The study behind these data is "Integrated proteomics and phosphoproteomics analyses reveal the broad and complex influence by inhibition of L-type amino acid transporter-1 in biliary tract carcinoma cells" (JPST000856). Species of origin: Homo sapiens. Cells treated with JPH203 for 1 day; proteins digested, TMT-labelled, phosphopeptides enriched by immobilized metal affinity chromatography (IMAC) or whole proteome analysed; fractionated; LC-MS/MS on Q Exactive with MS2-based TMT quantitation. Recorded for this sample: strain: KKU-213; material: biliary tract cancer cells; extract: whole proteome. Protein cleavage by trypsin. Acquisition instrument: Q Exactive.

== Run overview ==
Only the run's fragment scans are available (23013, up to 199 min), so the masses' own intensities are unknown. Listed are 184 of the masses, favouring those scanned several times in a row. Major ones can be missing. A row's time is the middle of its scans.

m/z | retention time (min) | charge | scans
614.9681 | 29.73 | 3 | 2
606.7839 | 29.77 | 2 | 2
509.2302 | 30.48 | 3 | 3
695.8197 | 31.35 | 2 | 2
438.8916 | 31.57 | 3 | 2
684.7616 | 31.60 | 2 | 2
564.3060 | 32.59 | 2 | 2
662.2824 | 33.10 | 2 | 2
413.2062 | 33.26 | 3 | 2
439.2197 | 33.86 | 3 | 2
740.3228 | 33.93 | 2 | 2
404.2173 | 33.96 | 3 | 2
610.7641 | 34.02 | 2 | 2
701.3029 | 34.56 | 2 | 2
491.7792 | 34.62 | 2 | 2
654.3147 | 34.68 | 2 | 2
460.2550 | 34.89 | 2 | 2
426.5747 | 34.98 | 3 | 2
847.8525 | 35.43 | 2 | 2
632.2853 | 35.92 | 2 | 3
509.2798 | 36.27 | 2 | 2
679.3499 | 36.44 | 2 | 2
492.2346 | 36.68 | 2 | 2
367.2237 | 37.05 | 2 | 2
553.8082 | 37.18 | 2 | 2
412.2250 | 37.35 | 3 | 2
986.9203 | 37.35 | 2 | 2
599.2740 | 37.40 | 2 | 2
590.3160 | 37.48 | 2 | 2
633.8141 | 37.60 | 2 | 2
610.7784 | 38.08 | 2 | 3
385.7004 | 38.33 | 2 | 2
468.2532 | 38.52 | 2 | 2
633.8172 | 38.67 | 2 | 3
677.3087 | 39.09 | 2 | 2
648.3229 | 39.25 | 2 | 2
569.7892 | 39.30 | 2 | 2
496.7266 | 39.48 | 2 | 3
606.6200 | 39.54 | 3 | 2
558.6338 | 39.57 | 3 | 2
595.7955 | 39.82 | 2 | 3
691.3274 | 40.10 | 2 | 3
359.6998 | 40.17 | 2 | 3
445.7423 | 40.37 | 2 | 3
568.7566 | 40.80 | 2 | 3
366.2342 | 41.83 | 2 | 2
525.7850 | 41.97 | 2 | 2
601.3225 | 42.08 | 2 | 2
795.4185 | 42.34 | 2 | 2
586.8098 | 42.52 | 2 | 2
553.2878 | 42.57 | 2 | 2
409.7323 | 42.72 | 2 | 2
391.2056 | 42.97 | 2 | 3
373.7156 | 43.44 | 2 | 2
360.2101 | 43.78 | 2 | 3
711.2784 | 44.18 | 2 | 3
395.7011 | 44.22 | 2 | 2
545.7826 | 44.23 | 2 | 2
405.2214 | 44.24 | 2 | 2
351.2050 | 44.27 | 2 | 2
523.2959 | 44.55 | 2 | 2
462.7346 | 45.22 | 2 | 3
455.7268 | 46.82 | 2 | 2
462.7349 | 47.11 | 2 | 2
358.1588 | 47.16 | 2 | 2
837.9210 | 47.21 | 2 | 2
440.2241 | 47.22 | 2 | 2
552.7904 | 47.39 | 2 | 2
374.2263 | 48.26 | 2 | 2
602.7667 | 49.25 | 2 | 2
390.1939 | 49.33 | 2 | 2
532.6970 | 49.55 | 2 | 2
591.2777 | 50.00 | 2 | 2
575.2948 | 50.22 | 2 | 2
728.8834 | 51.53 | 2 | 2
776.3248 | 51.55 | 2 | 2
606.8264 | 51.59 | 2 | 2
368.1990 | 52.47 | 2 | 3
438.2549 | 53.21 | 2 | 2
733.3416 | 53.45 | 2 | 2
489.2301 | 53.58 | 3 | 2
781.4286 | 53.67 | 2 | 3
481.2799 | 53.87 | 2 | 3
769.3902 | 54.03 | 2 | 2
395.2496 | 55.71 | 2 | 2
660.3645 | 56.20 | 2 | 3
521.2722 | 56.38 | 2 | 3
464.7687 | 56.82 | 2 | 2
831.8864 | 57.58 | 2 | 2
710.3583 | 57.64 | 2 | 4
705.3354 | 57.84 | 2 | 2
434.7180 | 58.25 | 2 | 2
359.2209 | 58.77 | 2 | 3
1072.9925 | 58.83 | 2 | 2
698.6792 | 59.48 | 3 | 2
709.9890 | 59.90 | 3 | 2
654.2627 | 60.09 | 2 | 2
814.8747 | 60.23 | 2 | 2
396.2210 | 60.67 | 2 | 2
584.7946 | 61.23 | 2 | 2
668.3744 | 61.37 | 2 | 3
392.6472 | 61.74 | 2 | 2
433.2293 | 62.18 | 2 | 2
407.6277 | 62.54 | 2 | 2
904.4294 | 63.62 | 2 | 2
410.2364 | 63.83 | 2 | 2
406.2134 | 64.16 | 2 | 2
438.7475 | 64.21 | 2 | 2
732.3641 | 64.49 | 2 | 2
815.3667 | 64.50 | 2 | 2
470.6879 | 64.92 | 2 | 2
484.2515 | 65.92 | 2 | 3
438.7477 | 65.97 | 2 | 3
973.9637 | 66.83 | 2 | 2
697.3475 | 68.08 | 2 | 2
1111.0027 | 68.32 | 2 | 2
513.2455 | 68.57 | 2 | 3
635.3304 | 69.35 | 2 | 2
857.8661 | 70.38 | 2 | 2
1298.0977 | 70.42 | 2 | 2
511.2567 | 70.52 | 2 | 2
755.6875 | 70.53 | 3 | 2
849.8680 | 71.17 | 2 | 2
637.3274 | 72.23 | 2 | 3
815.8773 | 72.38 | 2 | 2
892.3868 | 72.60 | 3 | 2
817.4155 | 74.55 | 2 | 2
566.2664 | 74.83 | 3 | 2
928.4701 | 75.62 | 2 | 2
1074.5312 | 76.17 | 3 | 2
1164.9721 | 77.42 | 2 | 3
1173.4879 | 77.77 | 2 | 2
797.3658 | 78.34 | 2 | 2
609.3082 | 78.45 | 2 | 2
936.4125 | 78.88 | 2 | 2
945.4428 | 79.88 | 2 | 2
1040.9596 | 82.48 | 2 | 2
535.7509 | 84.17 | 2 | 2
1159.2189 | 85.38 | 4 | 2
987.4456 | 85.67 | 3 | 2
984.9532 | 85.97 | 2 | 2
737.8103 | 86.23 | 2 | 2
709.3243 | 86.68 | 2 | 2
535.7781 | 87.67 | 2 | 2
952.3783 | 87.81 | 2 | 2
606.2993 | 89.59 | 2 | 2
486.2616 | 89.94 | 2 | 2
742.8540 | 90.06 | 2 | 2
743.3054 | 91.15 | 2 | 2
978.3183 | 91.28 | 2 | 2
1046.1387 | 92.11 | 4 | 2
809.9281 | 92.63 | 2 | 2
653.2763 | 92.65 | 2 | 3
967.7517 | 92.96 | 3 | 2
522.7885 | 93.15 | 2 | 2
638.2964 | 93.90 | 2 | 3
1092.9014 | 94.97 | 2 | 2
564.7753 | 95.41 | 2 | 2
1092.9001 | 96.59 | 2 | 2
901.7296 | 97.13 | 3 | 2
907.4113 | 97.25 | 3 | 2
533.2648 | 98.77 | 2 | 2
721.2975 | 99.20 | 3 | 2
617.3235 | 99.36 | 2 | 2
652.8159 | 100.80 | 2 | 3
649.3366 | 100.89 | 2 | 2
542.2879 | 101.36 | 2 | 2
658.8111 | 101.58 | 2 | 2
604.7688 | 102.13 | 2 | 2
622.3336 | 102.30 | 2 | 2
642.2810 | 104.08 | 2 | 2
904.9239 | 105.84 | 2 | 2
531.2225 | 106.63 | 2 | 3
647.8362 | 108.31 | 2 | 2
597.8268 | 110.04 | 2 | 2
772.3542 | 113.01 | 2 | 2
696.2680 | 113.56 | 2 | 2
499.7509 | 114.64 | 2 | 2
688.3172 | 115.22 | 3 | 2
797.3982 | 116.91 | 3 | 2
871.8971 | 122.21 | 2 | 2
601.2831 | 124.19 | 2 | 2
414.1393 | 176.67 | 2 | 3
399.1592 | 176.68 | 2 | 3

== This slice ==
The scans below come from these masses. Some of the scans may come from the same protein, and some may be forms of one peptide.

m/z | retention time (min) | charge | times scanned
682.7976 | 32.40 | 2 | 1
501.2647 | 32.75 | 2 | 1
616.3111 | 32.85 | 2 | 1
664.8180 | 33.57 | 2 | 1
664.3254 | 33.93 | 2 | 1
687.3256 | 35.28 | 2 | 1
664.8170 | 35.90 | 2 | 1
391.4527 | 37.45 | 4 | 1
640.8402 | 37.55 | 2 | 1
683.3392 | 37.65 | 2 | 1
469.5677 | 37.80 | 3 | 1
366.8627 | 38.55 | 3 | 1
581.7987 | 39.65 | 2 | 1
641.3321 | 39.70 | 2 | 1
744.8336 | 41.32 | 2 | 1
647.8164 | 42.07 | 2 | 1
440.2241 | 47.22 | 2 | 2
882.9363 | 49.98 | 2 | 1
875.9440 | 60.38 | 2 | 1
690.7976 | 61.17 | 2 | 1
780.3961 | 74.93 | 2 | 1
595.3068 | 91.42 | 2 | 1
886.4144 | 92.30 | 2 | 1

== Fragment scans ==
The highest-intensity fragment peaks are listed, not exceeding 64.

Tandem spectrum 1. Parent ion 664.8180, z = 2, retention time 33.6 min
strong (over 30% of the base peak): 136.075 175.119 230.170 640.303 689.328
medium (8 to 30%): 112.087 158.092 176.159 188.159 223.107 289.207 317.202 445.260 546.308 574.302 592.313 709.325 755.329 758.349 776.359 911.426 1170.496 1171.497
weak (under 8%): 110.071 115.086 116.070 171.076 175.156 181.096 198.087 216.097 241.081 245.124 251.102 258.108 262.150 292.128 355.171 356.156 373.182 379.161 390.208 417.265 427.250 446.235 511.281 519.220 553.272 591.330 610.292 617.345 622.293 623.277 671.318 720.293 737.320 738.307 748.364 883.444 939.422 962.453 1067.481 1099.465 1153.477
Interpreted peaks:
175.119 y1
262.150 y2
390.208 y3
553.272 y4
640.303 y5
755.329 y6
317.202 b1
445.260 b2
574.302 b3
689.328 b4
776.359 b5
939.422 b6
1067.481 b7
158.092 y1-NH3
245.124 y2-NH3
373.182 y3-NH3
622.293 y5-H2O
623.277 y5-NH3
737.320 y6-H2O
738.307 y6-NH3
427.250 b2-H2O
671.318 b4-H2O
758.349 b5-H2O
289.207 a1
417.265 a2
546.308 a3
748.364 a5
911.426 a6
198.087 int. QS-H2O
216.097 int. QS
223.107 int. SY-CO
251.102 int. SY
258.108 int. QE
292.128 int. YQ
379.161 int. SYQ
112.087 imm. R-NH3
136.075 imm. Y
230.170 cleaved tag
Peptide: [TMT6plex]-SQEN[Deamidated]SYQSR
How sure: 99%
Other candidates: none in contention

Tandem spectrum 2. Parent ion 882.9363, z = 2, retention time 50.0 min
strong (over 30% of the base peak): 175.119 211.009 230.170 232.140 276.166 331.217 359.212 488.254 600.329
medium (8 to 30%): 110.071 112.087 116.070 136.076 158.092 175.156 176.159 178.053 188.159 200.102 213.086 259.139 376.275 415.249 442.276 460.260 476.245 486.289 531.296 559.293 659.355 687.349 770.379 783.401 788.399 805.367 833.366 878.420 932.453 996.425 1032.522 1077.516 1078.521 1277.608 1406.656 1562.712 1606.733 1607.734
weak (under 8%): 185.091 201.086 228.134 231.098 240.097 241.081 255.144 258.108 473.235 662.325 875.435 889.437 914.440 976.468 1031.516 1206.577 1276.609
Interpreted peaks:
175.119 y1
276.166 y2
476.245 y4
889.437 y8
976.468 y9
1077.516 y10
1276.609 y12
359.212 b1
488.254 b2
559.293 b3
687.349 b4
788.399 b5
875.435 b6
932.453 b7
1031.516 b8
158.092 y1-NH3
259.139 y2-NH3
914.440 b7-H2O
331.217 a1
460.260 a2
531.296 a3
659.355 a4
200.102 int. AQ
201.086 int. EA
213.086 int. ET-H2O
228.134 int. VQ
231.098 int. ET
240.097 int. QE-H2O
258.108 int. QE
112.087 imm. R-NH3
230.170 cleaved tag
1032.522 b8 isotope
1078.521 y10 isotope
1277.608 y12 isotope
Peptide: [TMT6plex]-EEAQTSGVQEAETR isolated at M+1
How sure: 99%
Other candidates: none in contention

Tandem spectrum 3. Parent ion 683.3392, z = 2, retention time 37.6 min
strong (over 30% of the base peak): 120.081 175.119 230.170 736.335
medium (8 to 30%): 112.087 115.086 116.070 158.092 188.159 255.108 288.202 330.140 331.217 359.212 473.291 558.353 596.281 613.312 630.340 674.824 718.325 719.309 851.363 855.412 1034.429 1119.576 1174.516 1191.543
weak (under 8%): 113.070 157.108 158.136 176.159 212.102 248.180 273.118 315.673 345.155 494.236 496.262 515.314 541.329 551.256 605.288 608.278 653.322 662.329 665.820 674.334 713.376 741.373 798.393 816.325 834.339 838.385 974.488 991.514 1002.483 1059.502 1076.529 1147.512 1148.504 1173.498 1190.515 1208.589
Interpreted peaks:
175.119 y1
494.236 y4
551.256 y5
608.278 y6
736.335 y7
851.363 y8
359.212 b1
515.314 b2
630.340 b3
1076.529 b8
596.281 b9++
157.108 y1-H2O
158.092 y1-NH3
273.118 y2-NH3
330.140 y3-NH3
718.325 y7-H2O
719.309 y7-NH3
834.339 y8-NH3
613.312 b3-NH3
741.373 b4-NH3
798.393 b5-NH3
855.412 b6-NH3
1002.483 b7-NH3
1059.502 b8-NH3
331.217 a1
674.334 parent-H2O++
674.824 parent-NH3++
112.087 imm. R-NH3
120.081 imm. F
230.170 cleaved tag
Peptide: [TMT6plex]-ERDQGGFGDR
How sure: 99%
Other candidates: none in contention

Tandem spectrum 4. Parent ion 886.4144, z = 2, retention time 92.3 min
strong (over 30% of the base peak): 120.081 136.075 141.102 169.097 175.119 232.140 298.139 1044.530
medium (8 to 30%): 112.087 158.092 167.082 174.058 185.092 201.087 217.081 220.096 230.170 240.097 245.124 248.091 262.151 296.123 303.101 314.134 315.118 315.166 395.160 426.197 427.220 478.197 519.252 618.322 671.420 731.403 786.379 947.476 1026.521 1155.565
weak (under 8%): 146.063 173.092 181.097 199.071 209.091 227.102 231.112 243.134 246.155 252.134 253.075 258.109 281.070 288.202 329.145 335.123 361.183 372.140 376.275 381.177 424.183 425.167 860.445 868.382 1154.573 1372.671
Interpreted peaks:
175.119 y1
232.140 y2
361.183 y3
519.252 y5
618.322 y6
731.403 y7
860.445 y8
947.476 y9
1044.530 y10
1372.671 y13
174.058 b1
303.101 b2
158.092 y1-NH3
1026.521 y10-H2O
1154.573 y11-H2O
1155.565 y11-NH3
146.063 a1
240.097 int. AEG-H2O
258.109 int. AEG
296.123 int. PSE-H2O
298.139 int. EPA
314.134 int. PSE
329.145 int. AEQ
426.197 int. PAEQ
427.220 int. PSEL
112.087 imm. R-NH3
Peptide: [Acetyl]-MEPAEQPSELVSAEGR
How sure: 99%
Other candidates: none in contention

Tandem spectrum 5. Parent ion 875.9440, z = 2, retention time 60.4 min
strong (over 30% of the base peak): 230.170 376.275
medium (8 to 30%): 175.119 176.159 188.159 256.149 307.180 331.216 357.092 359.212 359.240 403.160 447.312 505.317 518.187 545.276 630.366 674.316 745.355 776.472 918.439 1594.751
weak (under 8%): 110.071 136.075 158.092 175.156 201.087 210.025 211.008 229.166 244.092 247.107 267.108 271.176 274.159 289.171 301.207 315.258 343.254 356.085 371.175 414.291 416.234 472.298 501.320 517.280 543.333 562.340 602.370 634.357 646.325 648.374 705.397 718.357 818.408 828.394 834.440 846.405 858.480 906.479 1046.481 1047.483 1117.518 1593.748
Interpreted peaks:
376.275 y1
505.317 y2
634.357 y3
705.397 y4
834.440 y5
359.212 b1
416.234 b2
545.276 b3
674.316 b4
745.355 b5
846.405 b6
1046.481 b8
1117.518 b9
828.394 b6-H2O
331.216 a1
517.280 a3
646.325 a4
818.408 a6
230.170 cleaved tag
Peptide: [TMT6plex]-EGEEATAEAEEK[TMT6plex]
How sure: 99%
Other candidates: none in contention

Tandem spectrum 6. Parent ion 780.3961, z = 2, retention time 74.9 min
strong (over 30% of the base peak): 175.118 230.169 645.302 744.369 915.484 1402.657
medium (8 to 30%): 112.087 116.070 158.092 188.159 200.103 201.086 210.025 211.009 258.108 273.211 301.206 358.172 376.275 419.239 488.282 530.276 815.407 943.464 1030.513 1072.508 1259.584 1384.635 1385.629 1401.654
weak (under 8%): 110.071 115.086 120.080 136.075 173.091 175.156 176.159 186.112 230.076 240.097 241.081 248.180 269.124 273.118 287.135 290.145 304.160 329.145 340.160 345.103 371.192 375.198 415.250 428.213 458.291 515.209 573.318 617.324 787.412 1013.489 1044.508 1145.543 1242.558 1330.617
Interpreted peaks:
175.118 y1
304.160 y2
375.198 y3
488.282 y4
617.324 y5
915.484 y8
1030.513 y9
1145.543 y10
1259.584 y11
301.206 b1
415.250 b2
530.276 b3
645.302 b4
744.369 b5
815.407 b6
943.464 b7
1072.508 b8
158.092 y1-NH3
287.135 y2-NH3
358.172 y3-NH3
1013.489 y9-NH3
1242.558 y11-NH3
273.211 a1
787.412 a6
1044.508 a8
173.091 int. AE-CO
200.103 int. AQ
201.086 int. AE
230.076 int. ND
240.097 int. QE-H2O
258.108 int. QE
329.145 int. AQE
345.103 int. NDD
371.192 int. QEI
428.213 int. VAQE
112.087 imm. R-NH3
230.169 cleaved tag
Peptide: [TMT6plex]-ANDDVAQEIAER
How sure: 99%
Other candidates: none in contention

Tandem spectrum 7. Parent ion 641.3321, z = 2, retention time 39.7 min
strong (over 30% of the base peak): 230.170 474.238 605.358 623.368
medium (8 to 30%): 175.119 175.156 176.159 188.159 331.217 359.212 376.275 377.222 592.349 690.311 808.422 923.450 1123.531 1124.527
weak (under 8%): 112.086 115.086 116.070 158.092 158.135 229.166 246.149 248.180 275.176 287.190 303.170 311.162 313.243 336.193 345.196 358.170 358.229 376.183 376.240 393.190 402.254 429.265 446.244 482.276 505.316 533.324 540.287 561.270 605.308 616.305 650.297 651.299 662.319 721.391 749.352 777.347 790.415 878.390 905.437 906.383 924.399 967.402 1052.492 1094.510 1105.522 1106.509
Interpreted peaks:
376.275 y1
505.316 y2
592.349 y3
721.391 y4
808.422 y5
923.450 y6
359.212 b1
474.238 b2
561.270 b3
690.311 b4
777.347 b5
906.383 b6
790.415 y5-H2O
905.437 y6-H2O
331.217 a1
446.244 a2
662.319 a4
749.352 a5
878.390 a6
230.170 cleaved tag
Peptide: [TMT6plex]-EN[Deamidated]SESEK[TMT6plex]
How sure: 99%
Other candidates: none in contention

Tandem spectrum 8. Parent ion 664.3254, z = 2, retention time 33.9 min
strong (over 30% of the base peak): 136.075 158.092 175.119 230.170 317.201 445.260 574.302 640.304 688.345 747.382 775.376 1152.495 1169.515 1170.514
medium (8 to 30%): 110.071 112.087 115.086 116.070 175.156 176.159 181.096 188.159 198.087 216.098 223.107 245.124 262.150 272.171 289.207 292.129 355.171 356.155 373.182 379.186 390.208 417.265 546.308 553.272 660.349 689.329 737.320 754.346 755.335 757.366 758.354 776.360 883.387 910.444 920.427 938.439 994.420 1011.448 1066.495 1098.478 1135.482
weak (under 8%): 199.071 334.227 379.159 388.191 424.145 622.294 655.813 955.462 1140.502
Relative to scan 1, this peptide measures about 0.99 Da lighter. The peaks in common include that scan's b1, b2, b3, y1, y2, y3, y4 and y5. Moved by the same mass: scan 1's b4 to 688.345, b5 to 775.376, b6 to 938.439, b7 to 1066.495, y6 to 754.346.
Interpreted peaks:
175.119 y1
262.150 y2
390.208 y3
553.272 y4
640.304 y5
754.346 y6
883.387 y7
1011.448 y8
317.201 b1
445.260 b2
574.302 b3
688.345 b4
775.376 b5
938.439 b6
1066.495 b7
158.092 y1-NH3
245.124 y2-NH3
373.182 y3-NH3
622.294 y5-H2O
737.320 y6-NH3
994.420 y8-NH3
757.366 b5-H2O
758.354 b5-NH3
920.427 b6-H2O
289.207 a1
417.265 a2
546.308 a3
660.349 a4
747.382 a5
910.444 a6
655.813 parent-NH3++
198.087 int. QS-H2O
216.098 int. QS
292.129 int. YQ
379.159 int. SYQ
112.087 imm. R-NH3
136.075 imm. Y
230.170 cleaved tag
Peptide: [TMT6plex]-SQENSYQSR
How sure: 99%
Other candidates: none in contention

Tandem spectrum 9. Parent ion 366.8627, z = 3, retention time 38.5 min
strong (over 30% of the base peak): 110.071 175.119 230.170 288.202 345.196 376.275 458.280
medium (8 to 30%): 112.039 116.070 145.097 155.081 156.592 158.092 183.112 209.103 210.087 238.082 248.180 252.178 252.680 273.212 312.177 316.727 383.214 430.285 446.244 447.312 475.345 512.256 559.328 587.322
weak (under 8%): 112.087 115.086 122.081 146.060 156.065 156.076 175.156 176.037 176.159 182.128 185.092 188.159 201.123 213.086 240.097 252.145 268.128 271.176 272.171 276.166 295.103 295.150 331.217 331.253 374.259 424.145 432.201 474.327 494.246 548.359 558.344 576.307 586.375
Interpreted peaks:
175.119 y1
312.177 y2
156.592 y2++
383.214 y3
512.256 y4
345.196 b1
458.280 b2
587.322 b3
158.092 y1-NH3
295.150 y2-NH3
494.246 y4-H2O
430.285 a2
559.328 a3
110.071 imm. H
112.087 imm. R-NH3
230.170 cleaved tag
Peptide: [TMT6plex]-DLEEAHR
How sure: 99%
Other candidates: none in contention

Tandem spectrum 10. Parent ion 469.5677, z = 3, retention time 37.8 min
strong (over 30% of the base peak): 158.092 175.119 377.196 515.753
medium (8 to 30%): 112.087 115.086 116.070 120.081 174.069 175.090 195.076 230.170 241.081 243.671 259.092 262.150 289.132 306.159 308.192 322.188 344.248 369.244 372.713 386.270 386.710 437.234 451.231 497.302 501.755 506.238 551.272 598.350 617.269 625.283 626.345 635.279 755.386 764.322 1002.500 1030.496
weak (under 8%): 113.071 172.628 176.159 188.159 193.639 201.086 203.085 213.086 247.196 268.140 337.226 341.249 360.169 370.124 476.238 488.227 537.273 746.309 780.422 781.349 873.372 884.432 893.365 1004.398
Interpreted peaks:
175.119 y1
306.159 y2
377.196 y3
506.238 y4
635.279 y5
764.322 y6
893.365 y7
386.270 b1
193.639 b1++
322.188 b3++
386.710 b4++
451.231 b5++
1030.496 b6
515.753 b6++
551.272 b7++
158.092 y1-NH3
289.132 y2-NH3
360.169 y3-NH3
488.227 y4-H2O
617.269 y5-H2O
746.309 y6-H2O
1004.398 y8-NH3
497.302 b2-NH3
626.345 b3-NH3
755.386 b4-NH3
884.432 b5-NH3
1002.500 a6
175.090 int. AM-CO
201.086 int. EA
203.085 int. AM
241.081 int. EE-H2O
259.092 int. EE
112.087 imm. R-NH3
230.170 cleaved tag
Peptide: [TMT6plex]-RQEEEEAMR
How sure: 99%
Other candidates: none in contention

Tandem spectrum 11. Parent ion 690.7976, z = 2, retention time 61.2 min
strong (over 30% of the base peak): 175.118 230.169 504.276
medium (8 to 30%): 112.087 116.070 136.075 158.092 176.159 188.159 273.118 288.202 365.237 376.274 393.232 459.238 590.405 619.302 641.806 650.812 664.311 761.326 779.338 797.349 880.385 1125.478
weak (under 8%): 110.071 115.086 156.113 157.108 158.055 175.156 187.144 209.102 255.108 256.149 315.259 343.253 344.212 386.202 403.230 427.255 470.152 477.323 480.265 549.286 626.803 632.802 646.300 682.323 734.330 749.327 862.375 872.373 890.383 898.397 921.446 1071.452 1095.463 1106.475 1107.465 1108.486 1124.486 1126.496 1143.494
Interpreted peaks:
175.118 y1
403.230 y3
504.276 y4
619.302 y5
734.330 y6
393.232 b1
480.265 b2
157.108 y1-H2O
158.092 y1-NH3
273.118 y2-NH3
386.202 y3-NH3
890.383 y8-H3PO4
549.286 b3-H3PO4
664.311 b4-H3PO4
779.338 b5-H3PO4
880.385 b6-H3PO4
1108.486 b8-H3PO4
365.237 a1
641.806 parent-H3PO4++
112.087 imm. R-NH3
136.075 imm. Y
230.169 cleaved tag
Peptide: [TMT6plex]-YSS[Phospho]DDTLDR
How sure: 98%
Other candidates: none in contention

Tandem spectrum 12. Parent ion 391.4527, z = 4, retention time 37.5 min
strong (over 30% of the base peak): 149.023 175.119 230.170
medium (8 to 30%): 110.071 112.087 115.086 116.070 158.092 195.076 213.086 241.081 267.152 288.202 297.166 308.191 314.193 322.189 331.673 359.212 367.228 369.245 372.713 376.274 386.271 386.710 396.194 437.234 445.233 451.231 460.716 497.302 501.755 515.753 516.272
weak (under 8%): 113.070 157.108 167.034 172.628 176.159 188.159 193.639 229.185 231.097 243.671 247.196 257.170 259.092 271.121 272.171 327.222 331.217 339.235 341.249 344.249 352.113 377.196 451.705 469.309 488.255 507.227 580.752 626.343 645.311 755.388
Relative to scan 10, this peptide measures about 156.10 Da heavier. The peaks in common include that scan's b1, b1++, b3++, b4++, b5++, b6++ and y1.
Interpreted peaks:
175.119 y1
331.217 y2
267.152 y4++
331.673 y5++
396.194 y6++
460.716 y7++
386.271 b1
193.639 b1++
322.189 b3++
386.710 b4++
451.231 b5++
515.753 b6++
157.108 y1-H2O
158.092 y1-NH3
314.193 y2-NH3
445.233 y3-NH3
516.272 y4-NH3
645.311 y5-NH3
580.752 y9-NH3++
497.302 b2-NH3
626.343 b3-NH3
755.388 b4-NH3
112.087 imm. R-NH3
230.170 cleaved tag
Peptide: [TMT6plex]-RQEEEEAMRR
How sure: 99%
Other candidates: none in contention

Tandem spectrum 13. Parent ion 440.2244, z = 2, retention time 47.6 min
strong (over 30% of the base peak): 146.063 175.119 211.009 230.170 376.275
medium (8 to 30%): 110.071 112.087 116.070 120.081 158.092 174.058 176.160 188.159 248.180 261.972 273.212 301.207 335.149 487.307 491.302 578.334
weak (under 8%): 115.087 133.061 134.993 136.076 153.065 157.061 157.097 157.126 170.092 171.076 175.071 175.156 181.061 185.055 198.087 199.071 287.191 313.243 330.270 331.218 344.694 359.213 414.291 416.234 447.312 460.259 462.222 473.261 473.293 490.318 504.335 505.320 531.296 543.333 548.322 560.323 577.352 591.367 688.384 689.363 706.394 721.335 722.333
Interpreted peaks: none
Peptide: not identified

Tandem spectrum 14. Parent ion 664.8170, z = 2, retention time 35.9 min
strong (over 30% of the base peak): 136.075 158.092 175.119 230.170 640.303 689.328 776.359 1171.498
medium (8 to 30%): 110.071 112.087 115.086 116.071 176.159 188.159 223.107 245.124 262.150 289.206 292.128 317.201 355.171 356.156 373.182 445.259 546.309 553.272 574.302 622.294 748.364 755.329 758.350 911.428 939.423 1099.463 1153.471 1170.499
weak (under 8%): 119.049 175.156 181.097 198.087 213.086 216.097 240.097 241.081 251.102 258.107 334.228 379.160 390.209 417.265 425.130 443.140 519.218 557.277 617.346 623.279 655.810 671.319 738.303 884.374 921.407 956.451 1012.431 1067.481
The same precursor as scan 1, but 2 min later. The peaks in common include scan 1's b6, b7, y1, y2, y3, y4, y5 and y6.
Interpreted peaks:
175.119 y1
262.150 y2
390.209 y3
553.272 y4
640.303 y5
755.329 y6
884.374 y7
1012.431 y8
317.201 b1
445.259 b2
574.302 b3
689.328 b4
776.359 b5
939.423 b6
1067.481 b7
158.092 y1-NH3
245.124 y2-NH3
373.182 y3-NH3
622.294 y5-H2O
623.279 y5-NH3
738.303 y6-NH3
557.277 b3-NH3
671.319 b4-H2O
758.350 b5-H2O
921.407 b6-H2O
289.206 a1
417.265 a2
546.309 a3
748.364 a5
911.428 a6
655.810 parent-H2O++
198.087 int. QS-H2O
216.097 int. QS
223.107 int. SY-CO
240.097 int. QE-H2O
251.102 int. SY
258.107 int. QE
292.128 int. YQ
379.160 int. SYQ
112.087 imm. R-NH3
136.075 imm. Y
230.170 cleaved tag
Peptide: [TMT6plex]-SQEN[Deamidated]SYQSR
How sure: 99%
Other candidates: none in contention

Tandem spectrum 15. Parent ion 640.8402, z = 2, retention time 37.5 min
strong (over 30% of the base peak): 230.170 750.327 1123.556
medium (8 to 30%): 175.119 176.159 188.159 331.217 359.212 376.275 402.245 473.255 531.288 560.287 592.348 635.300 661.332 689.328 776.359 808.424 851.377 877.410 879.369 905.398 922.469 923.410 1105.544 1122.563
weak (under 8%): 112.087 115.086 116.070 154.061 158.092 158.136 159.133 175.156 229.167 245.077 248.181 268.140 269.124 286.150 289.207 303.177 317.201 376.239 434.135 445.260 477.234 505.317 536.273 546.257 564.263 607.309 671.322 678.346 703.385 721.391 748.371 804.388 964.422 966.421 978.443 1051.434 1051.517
Relative to scan 7, the neutral mass is about 0.98 Da lighter. The peaks in common include that scan's b1, y1, y2, y3, y4 and y5. Shifted by that mass: scan 7's b2 to 473.255, b3 to 560.287, b4 to 689.328, b5 to 776.359, b6 to 905.398.
Interpreted peaks:
376.275 y1
505.317 y2
592.348 y3
721.391 y4
808.424 y5
922.469 y6
359.212 b1
473.255 b2
560.287 b3
689.328 b4
776.359 b5
905.398 b6
703.385 y4-H2O
671.322 b4-H2O
331.217 a1
445.260 a2
661.332 a4
748.371 a5
877.410 a6
230.170 cleaved tag
Peptide: [TMT6plex]-ENSESEK[TMT6plex]
How sure: 99%
Other candidates: none in contention

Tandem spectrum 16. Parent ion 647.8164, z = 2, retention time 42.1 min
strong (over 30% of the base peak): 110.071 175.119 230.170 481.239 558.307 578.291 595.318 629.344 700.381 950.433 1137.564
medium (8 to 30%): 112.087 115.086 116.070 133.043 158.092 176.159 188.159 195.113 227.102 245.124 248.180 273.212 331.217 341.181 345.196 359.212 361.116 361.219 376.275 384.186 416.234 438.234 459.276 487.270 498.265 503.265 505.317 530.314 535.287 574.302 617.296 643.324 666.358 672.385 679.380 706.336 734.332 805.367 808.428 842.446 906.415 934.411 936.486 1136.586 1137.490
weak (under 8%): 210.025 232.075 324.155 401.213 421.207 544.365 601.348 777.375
Interpreted peaks:
175.119 y1
361.219 y3
950.433 y9
345.196 b1
503.265 b3
574.302 b4
734.332 b5
805.367 b6
934.411 b7
158.092 y1-NH3
245.124 y2-NH3
706.336 a5
777.375 a6
906.415 a7
361.116 int. C[Carbamidomethyl]AE
112.087 imm. R-NH3
133.043 imm. C(cam)
230.170 cleaved tag
Peptide: [TMT6plex]-DGTAC[Carbamidomethyl]AEVSR
How sure: 99%
Other candidates: none in contention
Probable co-eluting peptide: [TMT6plex]-EGAAAAPPPER, charge 2, m/z 647.85; its peaks: y3 401.213, b2 416.234, b3 487.270, y4 498.265, b4 558.307, y5 595.318, b5 629.344, y6 666.358, b6 700.381, y8 808.428, y10 936.486

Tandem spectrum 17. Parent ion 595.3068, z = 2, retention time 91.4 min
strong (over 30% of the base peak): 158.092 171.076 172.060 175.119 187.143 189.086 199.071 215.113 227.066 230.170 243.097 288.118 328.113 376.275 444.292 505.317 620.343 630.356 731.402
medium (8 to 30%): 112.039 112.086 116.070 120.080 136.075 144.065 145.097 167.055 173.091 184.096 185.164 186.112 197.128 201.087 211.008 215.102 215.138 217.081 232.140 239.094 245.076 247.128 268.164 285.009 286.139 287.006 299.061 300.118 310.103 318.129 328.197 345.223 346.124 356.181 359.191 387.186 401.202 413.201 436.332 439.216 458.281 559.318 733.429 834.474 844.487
Interpreted peaks:
175.119 y1
232.140 y2
345.223 y3
444.292 y4
559.318 y5
630.356 y6
731.402 y7
844.487 y8
245.076 b2
346.124 b3
158.092 y1-NH3
215.113 y2-NH3
328.197 y3-NH3
227.066 b2-H2O
328.113 b3-H2O
217.081 a2
318.129 a3
286.139 int. ADV
288.118 int. TAD
387.186 int. TADV
401.202 int. LTAD
112.086 imm. R-NH3
Peptide: [Acetyl]-SDTLTADVIGR
How sure: 99%
Other candidates: none in contention

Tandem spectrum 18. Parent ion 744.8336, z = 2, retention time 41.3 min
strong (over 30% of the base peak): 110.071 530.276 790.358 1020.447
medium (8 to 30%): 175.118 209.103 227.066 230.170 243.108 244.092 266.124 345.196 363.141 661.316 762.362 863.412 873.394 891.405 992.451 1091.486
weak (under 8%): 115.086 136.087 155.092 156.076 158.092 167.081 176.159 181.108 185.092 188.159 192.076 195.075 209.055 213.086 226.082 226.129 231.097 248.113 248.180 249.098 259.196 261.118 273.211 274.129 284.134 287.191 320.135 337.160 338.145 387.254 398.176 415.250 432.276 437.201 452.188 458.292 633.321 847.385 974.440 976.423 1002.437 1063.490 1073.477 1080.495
Interpreted peaks:
261.118 y2
398.176 y3
287.191 b1
415.250 b2
530.276 b3
661.316 b4
790.358 b5
891.405 b6
1020.447 b7
1091.486 b8
243.108 y2-H2O
244.092 y2-NH3
452.188 y4-NH3
873.394 b6-H2O
1002.437 b7-H2O
1073.477 b8-H2O
259.196 a1
387.254 a2
633.321 a4
762.362 a5
863.412 a6
992.451 a7
1063.490 a8
181.108 int. AH-CO
209.103 int. AH
213.086 int. ET-H2O
231.097 int. ET
266.124 int. HQ
320.135 int. EAH-H2O
337.160 int. AHQ
338.145 int. EAH
110.071 imm. H
230.170 cleaved tag
Peptide: [TMT6plex]-GQDMETEAHQN
How sure: 99%
Other candidates: none in contention

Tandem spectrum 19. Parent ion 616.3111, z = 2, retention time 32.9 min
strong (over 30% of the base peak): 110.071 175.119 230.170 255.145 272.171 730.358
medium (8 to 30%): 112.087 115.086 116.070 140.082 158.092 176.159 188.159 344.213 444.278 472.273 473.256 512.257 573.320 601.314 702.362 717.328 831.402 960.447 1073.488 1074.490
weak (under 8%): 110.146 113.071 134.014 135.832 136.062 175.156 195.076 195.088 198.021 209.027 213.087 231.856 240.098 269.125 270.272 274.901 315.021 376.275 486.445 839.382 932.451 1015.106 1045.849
Interpreted peaks:
175.119 y1
272.171 y2
344.213 b1
472.273 b2
601.314 b3
730.358 b4
831.402 b5
960.447 b6
158.092 y1-NH3
255.145 y2-NH3
444.278 a2
573.320 a3
702.362 a4
932.451 a6
112.087 imm. R-NH3
230.170 cleaved tag
Peptide: [TMT6plex]-NQEETEPR
How sure: 99%
Other candidates: none in contention

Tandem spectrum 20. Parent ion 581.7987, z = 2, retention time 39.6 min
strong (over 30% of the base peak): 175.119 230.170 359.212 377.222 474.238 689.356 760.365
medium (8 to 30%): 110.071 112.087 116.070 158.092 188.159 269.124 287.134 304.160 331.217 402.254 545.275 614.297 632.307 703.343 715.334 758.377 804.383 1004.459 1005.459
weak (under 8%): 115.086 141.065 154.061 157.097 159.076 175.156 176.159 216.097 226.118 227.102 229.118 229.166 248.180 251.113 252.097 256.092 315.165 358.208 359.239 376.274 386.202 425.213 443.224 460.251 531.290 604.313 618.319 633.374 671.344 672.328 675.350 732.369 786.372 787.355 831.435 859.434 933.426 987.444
Interpreted peaks:
175.119 y1
304.160 y2
460.251 y4
531.290 y5
618.319 y6
689.356 y7
804.383 y8
359.212 b1
474.238 b2
545.275 b3
632.307 b4
703.343 b5
760.365 b6
859.434 b7
158.092 y1-NH3
287.134 y2-NH3
386.202 y3-NH3
443.224 y4-NH3
671.344 y7-H2O
672.328 y7-NH3
786.372 y8-H2O
787.355 y8-NH3
614.297 b4-H2O
331.217 a1
604.313 a4
675.350 a5
732.369 a6
831.435 a7
141.065 int. AS-H2O
157.097 int. GV
159.076 int. AS
216.097 int. SAG
229.118 int. VE
315.165 int. SAGV
112.087 imm. R-NH3
230.170 cleaved tag
Peptide: [TMT6plex]-EN[Deamidated]ASAGVER
How sure: 99%
Other candidates: none in contention

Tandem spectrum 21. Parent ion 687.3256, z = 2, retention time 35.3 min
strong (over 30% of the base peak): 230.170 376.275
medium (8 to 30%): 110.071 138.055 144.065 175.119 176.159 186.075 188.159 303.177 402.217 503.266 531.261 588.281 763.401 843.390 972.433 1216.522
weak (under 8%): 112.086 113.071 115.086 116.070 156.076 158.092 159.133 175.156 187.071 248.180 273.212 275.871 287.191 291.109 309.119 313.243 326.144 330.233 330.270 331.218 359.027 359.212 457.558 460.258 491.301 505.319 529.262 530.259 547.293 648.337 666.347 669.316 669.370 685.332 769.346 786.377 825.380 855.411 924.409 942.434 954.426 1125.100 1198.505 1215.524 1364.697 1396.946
Interpreted peaks:
175.119 y1
303.177 y3
786.377 y8
843.390 y9
972.433 y10
287.191 b1
402.217 b2
531.261 b3
588.281 b4
685.332 b5
855.411 b7
942.434 b8
158.092 y1-NH3
769.346 y8-NH3
825.380 y9-H2O
954.426 y10-H2O
503.266 a3
112.086 imm. R-NH3
230.170 cleaved tag
Peptide: [TMT6plex]-GDEGPP[Oxidation]GSEGAR
How sure: 70%
Other candidates: another sequence or form - 30%

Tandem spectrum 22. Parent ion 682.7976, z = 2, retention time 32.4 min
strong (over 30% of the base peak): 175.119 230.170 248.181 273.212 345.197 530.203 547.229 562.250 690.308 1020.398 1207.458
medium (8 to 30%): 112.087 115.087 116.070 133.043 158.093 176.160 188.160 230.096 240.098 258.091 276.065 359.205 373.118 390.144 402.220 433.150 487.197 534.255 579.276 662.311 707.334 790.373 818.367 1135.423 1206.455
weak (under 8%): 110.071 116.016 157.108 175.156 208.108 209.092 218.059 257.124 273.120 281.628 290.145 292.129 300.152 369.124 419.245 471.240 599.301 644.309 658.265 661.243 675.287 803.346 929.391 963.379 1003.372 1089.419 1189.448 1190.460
Interpreted peaks:
175.119 y1
290.145 y2
547.229 y4
675.287 y5
803.346 y6
963.379 y7
1020.398 y8
345.197 b1
402.220 b2
562.250 b3
690.308 b4
818.367 b5
157.108 y1-H2O
158.093 y1-NH3
273.120 y2-NH3
433.150 y3-NH3
530.203 y4-NH3
658.265 y5-NH3
1003.372 y8-NH3
534.255 a3
662.311 a4
790.373 a5
218.059 int. GC[Carbamidomethyl]
230.096 int. PC[Carbamidomethyl]-CO
257.124 int. QQ
258.091 int. PC[Carbamidomethyl]
276.065 int. C[Carbamidomethyl]D
373.118 int. PC[Carbamidomethyl]D
112.087 imm. R-NH3
133.043 imm. C(cam)
230.170 cleaved tag
Peptide: [TMT6plex]-N[Deamidated]GC[Carbamidomethyl]QQPC[Carbamidomethyl]DR
How sure: 99%
Other candidates: none in contention

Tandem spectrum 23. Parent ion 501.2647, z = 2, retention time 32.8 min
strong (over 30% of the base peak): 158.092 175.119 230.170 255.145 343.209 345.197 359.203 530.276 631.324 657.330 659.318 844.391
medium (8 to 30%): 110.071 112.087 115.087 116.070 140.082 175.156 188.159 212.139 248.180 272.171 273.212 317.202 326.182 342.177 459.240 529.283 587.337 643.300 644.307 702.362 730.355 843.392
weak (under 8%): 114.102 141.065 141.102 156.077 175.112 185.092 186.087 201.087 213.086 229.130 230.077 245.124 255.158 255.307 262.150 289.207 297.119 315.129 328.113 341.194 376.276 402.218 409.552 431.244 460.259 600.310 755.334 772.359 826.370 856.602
Interpreted peaks:
175.119 y1
272.171 y2
343.209 y3
600.310 y6
657.330 y7
345.197 b1
402.218 b2
459.240 b3
530.276 b4
659.318 b5
730.355 b6
158.092 y1-NH3
255.145 y2-NH3
326.182 y3-NH3
317.202 a1
431.244 a3
631.324 a5
702.362 a6
186.087 int. GGA
201.087 int. AE
315.129 int. GGAE
112.087 imm. R-NH3
230.170 cleaved tag
Peptide: [TMT6plex]-DGGAEAPR
How sure: 99%
Other candidates: none in contention

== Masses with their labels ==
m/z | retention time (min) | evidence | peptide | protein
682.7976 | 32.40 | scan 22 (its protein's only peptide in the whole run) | [TMT6plex]-N[Deamidated]GC[Carbamidomethyl]QQPC[Carbamidomethyl]DR | CMIP (rests on one peptide)
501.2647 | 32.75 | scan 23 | [TMT6plex]-DGGAEAPR | EHBP1L1
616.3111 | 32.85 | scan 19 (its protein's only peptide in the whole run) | [TMT6plex]-NQEETEPR | SPG11 (rests on one peptide)
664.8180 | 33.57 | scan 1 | [TMT6plex]-SQEN[Deamidated]SYQSR | LAMC2
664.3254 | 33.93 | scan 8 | [TMT6plex]-SQENSYQSR | LAMC2
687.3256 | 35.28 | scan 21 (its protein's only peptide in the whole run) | [TMT6plex]-GDEGPP[Oxidation]GSEGAR (uncertain) | COL6A1, if the peptide is right (rests on one peptide)
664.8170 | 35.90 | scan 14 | [TMT6plex]-SQEN[Deamidated]SYQSR | LAMC2
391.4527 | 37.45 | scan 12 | [TMT6plex]-RQEEEEAMRR | YTHDF3
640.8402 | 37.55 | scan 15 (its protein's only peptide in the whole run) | [TMT6plex]-ENSESEK[TMT6plex] | PPIG (rests on one peptide)
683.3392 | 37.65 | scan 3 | [TMT6plex]-ERDQGGFGDR | KHSRP
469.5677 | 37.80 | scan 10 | [TMT6plex]-RQEEEEAMR | YTHDF3
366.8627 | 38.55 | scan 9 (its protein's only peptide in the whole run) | [TMT6plex]-DLEEAHR | CDK5RAP2 (rests on one peptide)
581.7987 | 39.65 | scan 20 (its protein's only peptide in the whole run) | [TMT6plex]-EN[Deamidated]ASAGVER | RAB13 (rests on one peptide)
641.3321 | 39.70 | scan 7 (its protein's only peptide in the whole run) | [TMT6plex]-EN[Deamidated]SESEK[TMT6plex] | PPIG (rests on one peptide)
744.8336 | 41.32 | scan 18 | [TMT6plex]-GQDMETEAHQN | TMED2
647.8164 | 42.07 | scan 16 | [TMT6plex]-DGTAC[Carbamidomethyl]AEVSR | LSS
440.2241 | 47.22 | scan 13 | not assigned | -
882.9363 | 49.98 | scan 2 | [TMT6plex]-EEAQTSGVQEAETR isolated at M+1 | EHBP1L1
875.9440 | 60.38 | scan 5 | [TMT6plex]-EGEEATAEAEEK[TMT6plex] | FLII
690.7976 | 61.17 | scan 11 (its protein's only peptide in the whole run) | [TMT6plex]-YSS[Phospho]DDTLDR | SCEL (rests on one peptide)
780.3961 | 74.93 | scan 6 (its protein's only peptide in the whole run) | [TMT6plex]-ANDDVAQEIAER | POGLUT1 (rests on one peptide)
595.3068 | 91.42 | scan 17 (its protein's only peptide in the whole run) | [Acetyl]-SDTLTADVIGR | TBCE (rests on one peptide)
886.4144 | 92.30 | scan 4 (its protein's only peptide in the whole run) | [Acetyl]-MEPAEQPSELVSAEGR | RABIF (rests on one peptide)

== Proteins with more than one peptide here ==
- Scans 2 and 23: 2 peptides of EH domain-binding protein 1-like protein 1 (EHBP1L1, Q8N3D4). These scans cover residues 879-892 and 1220-1227 of its 1523 residues.
- Scans 10 and 12: 2 peptides of YTH domain-containing family protein 3 (YTHDF3, Q7Z739). These scans cover residues 569-578 of its 585 residues.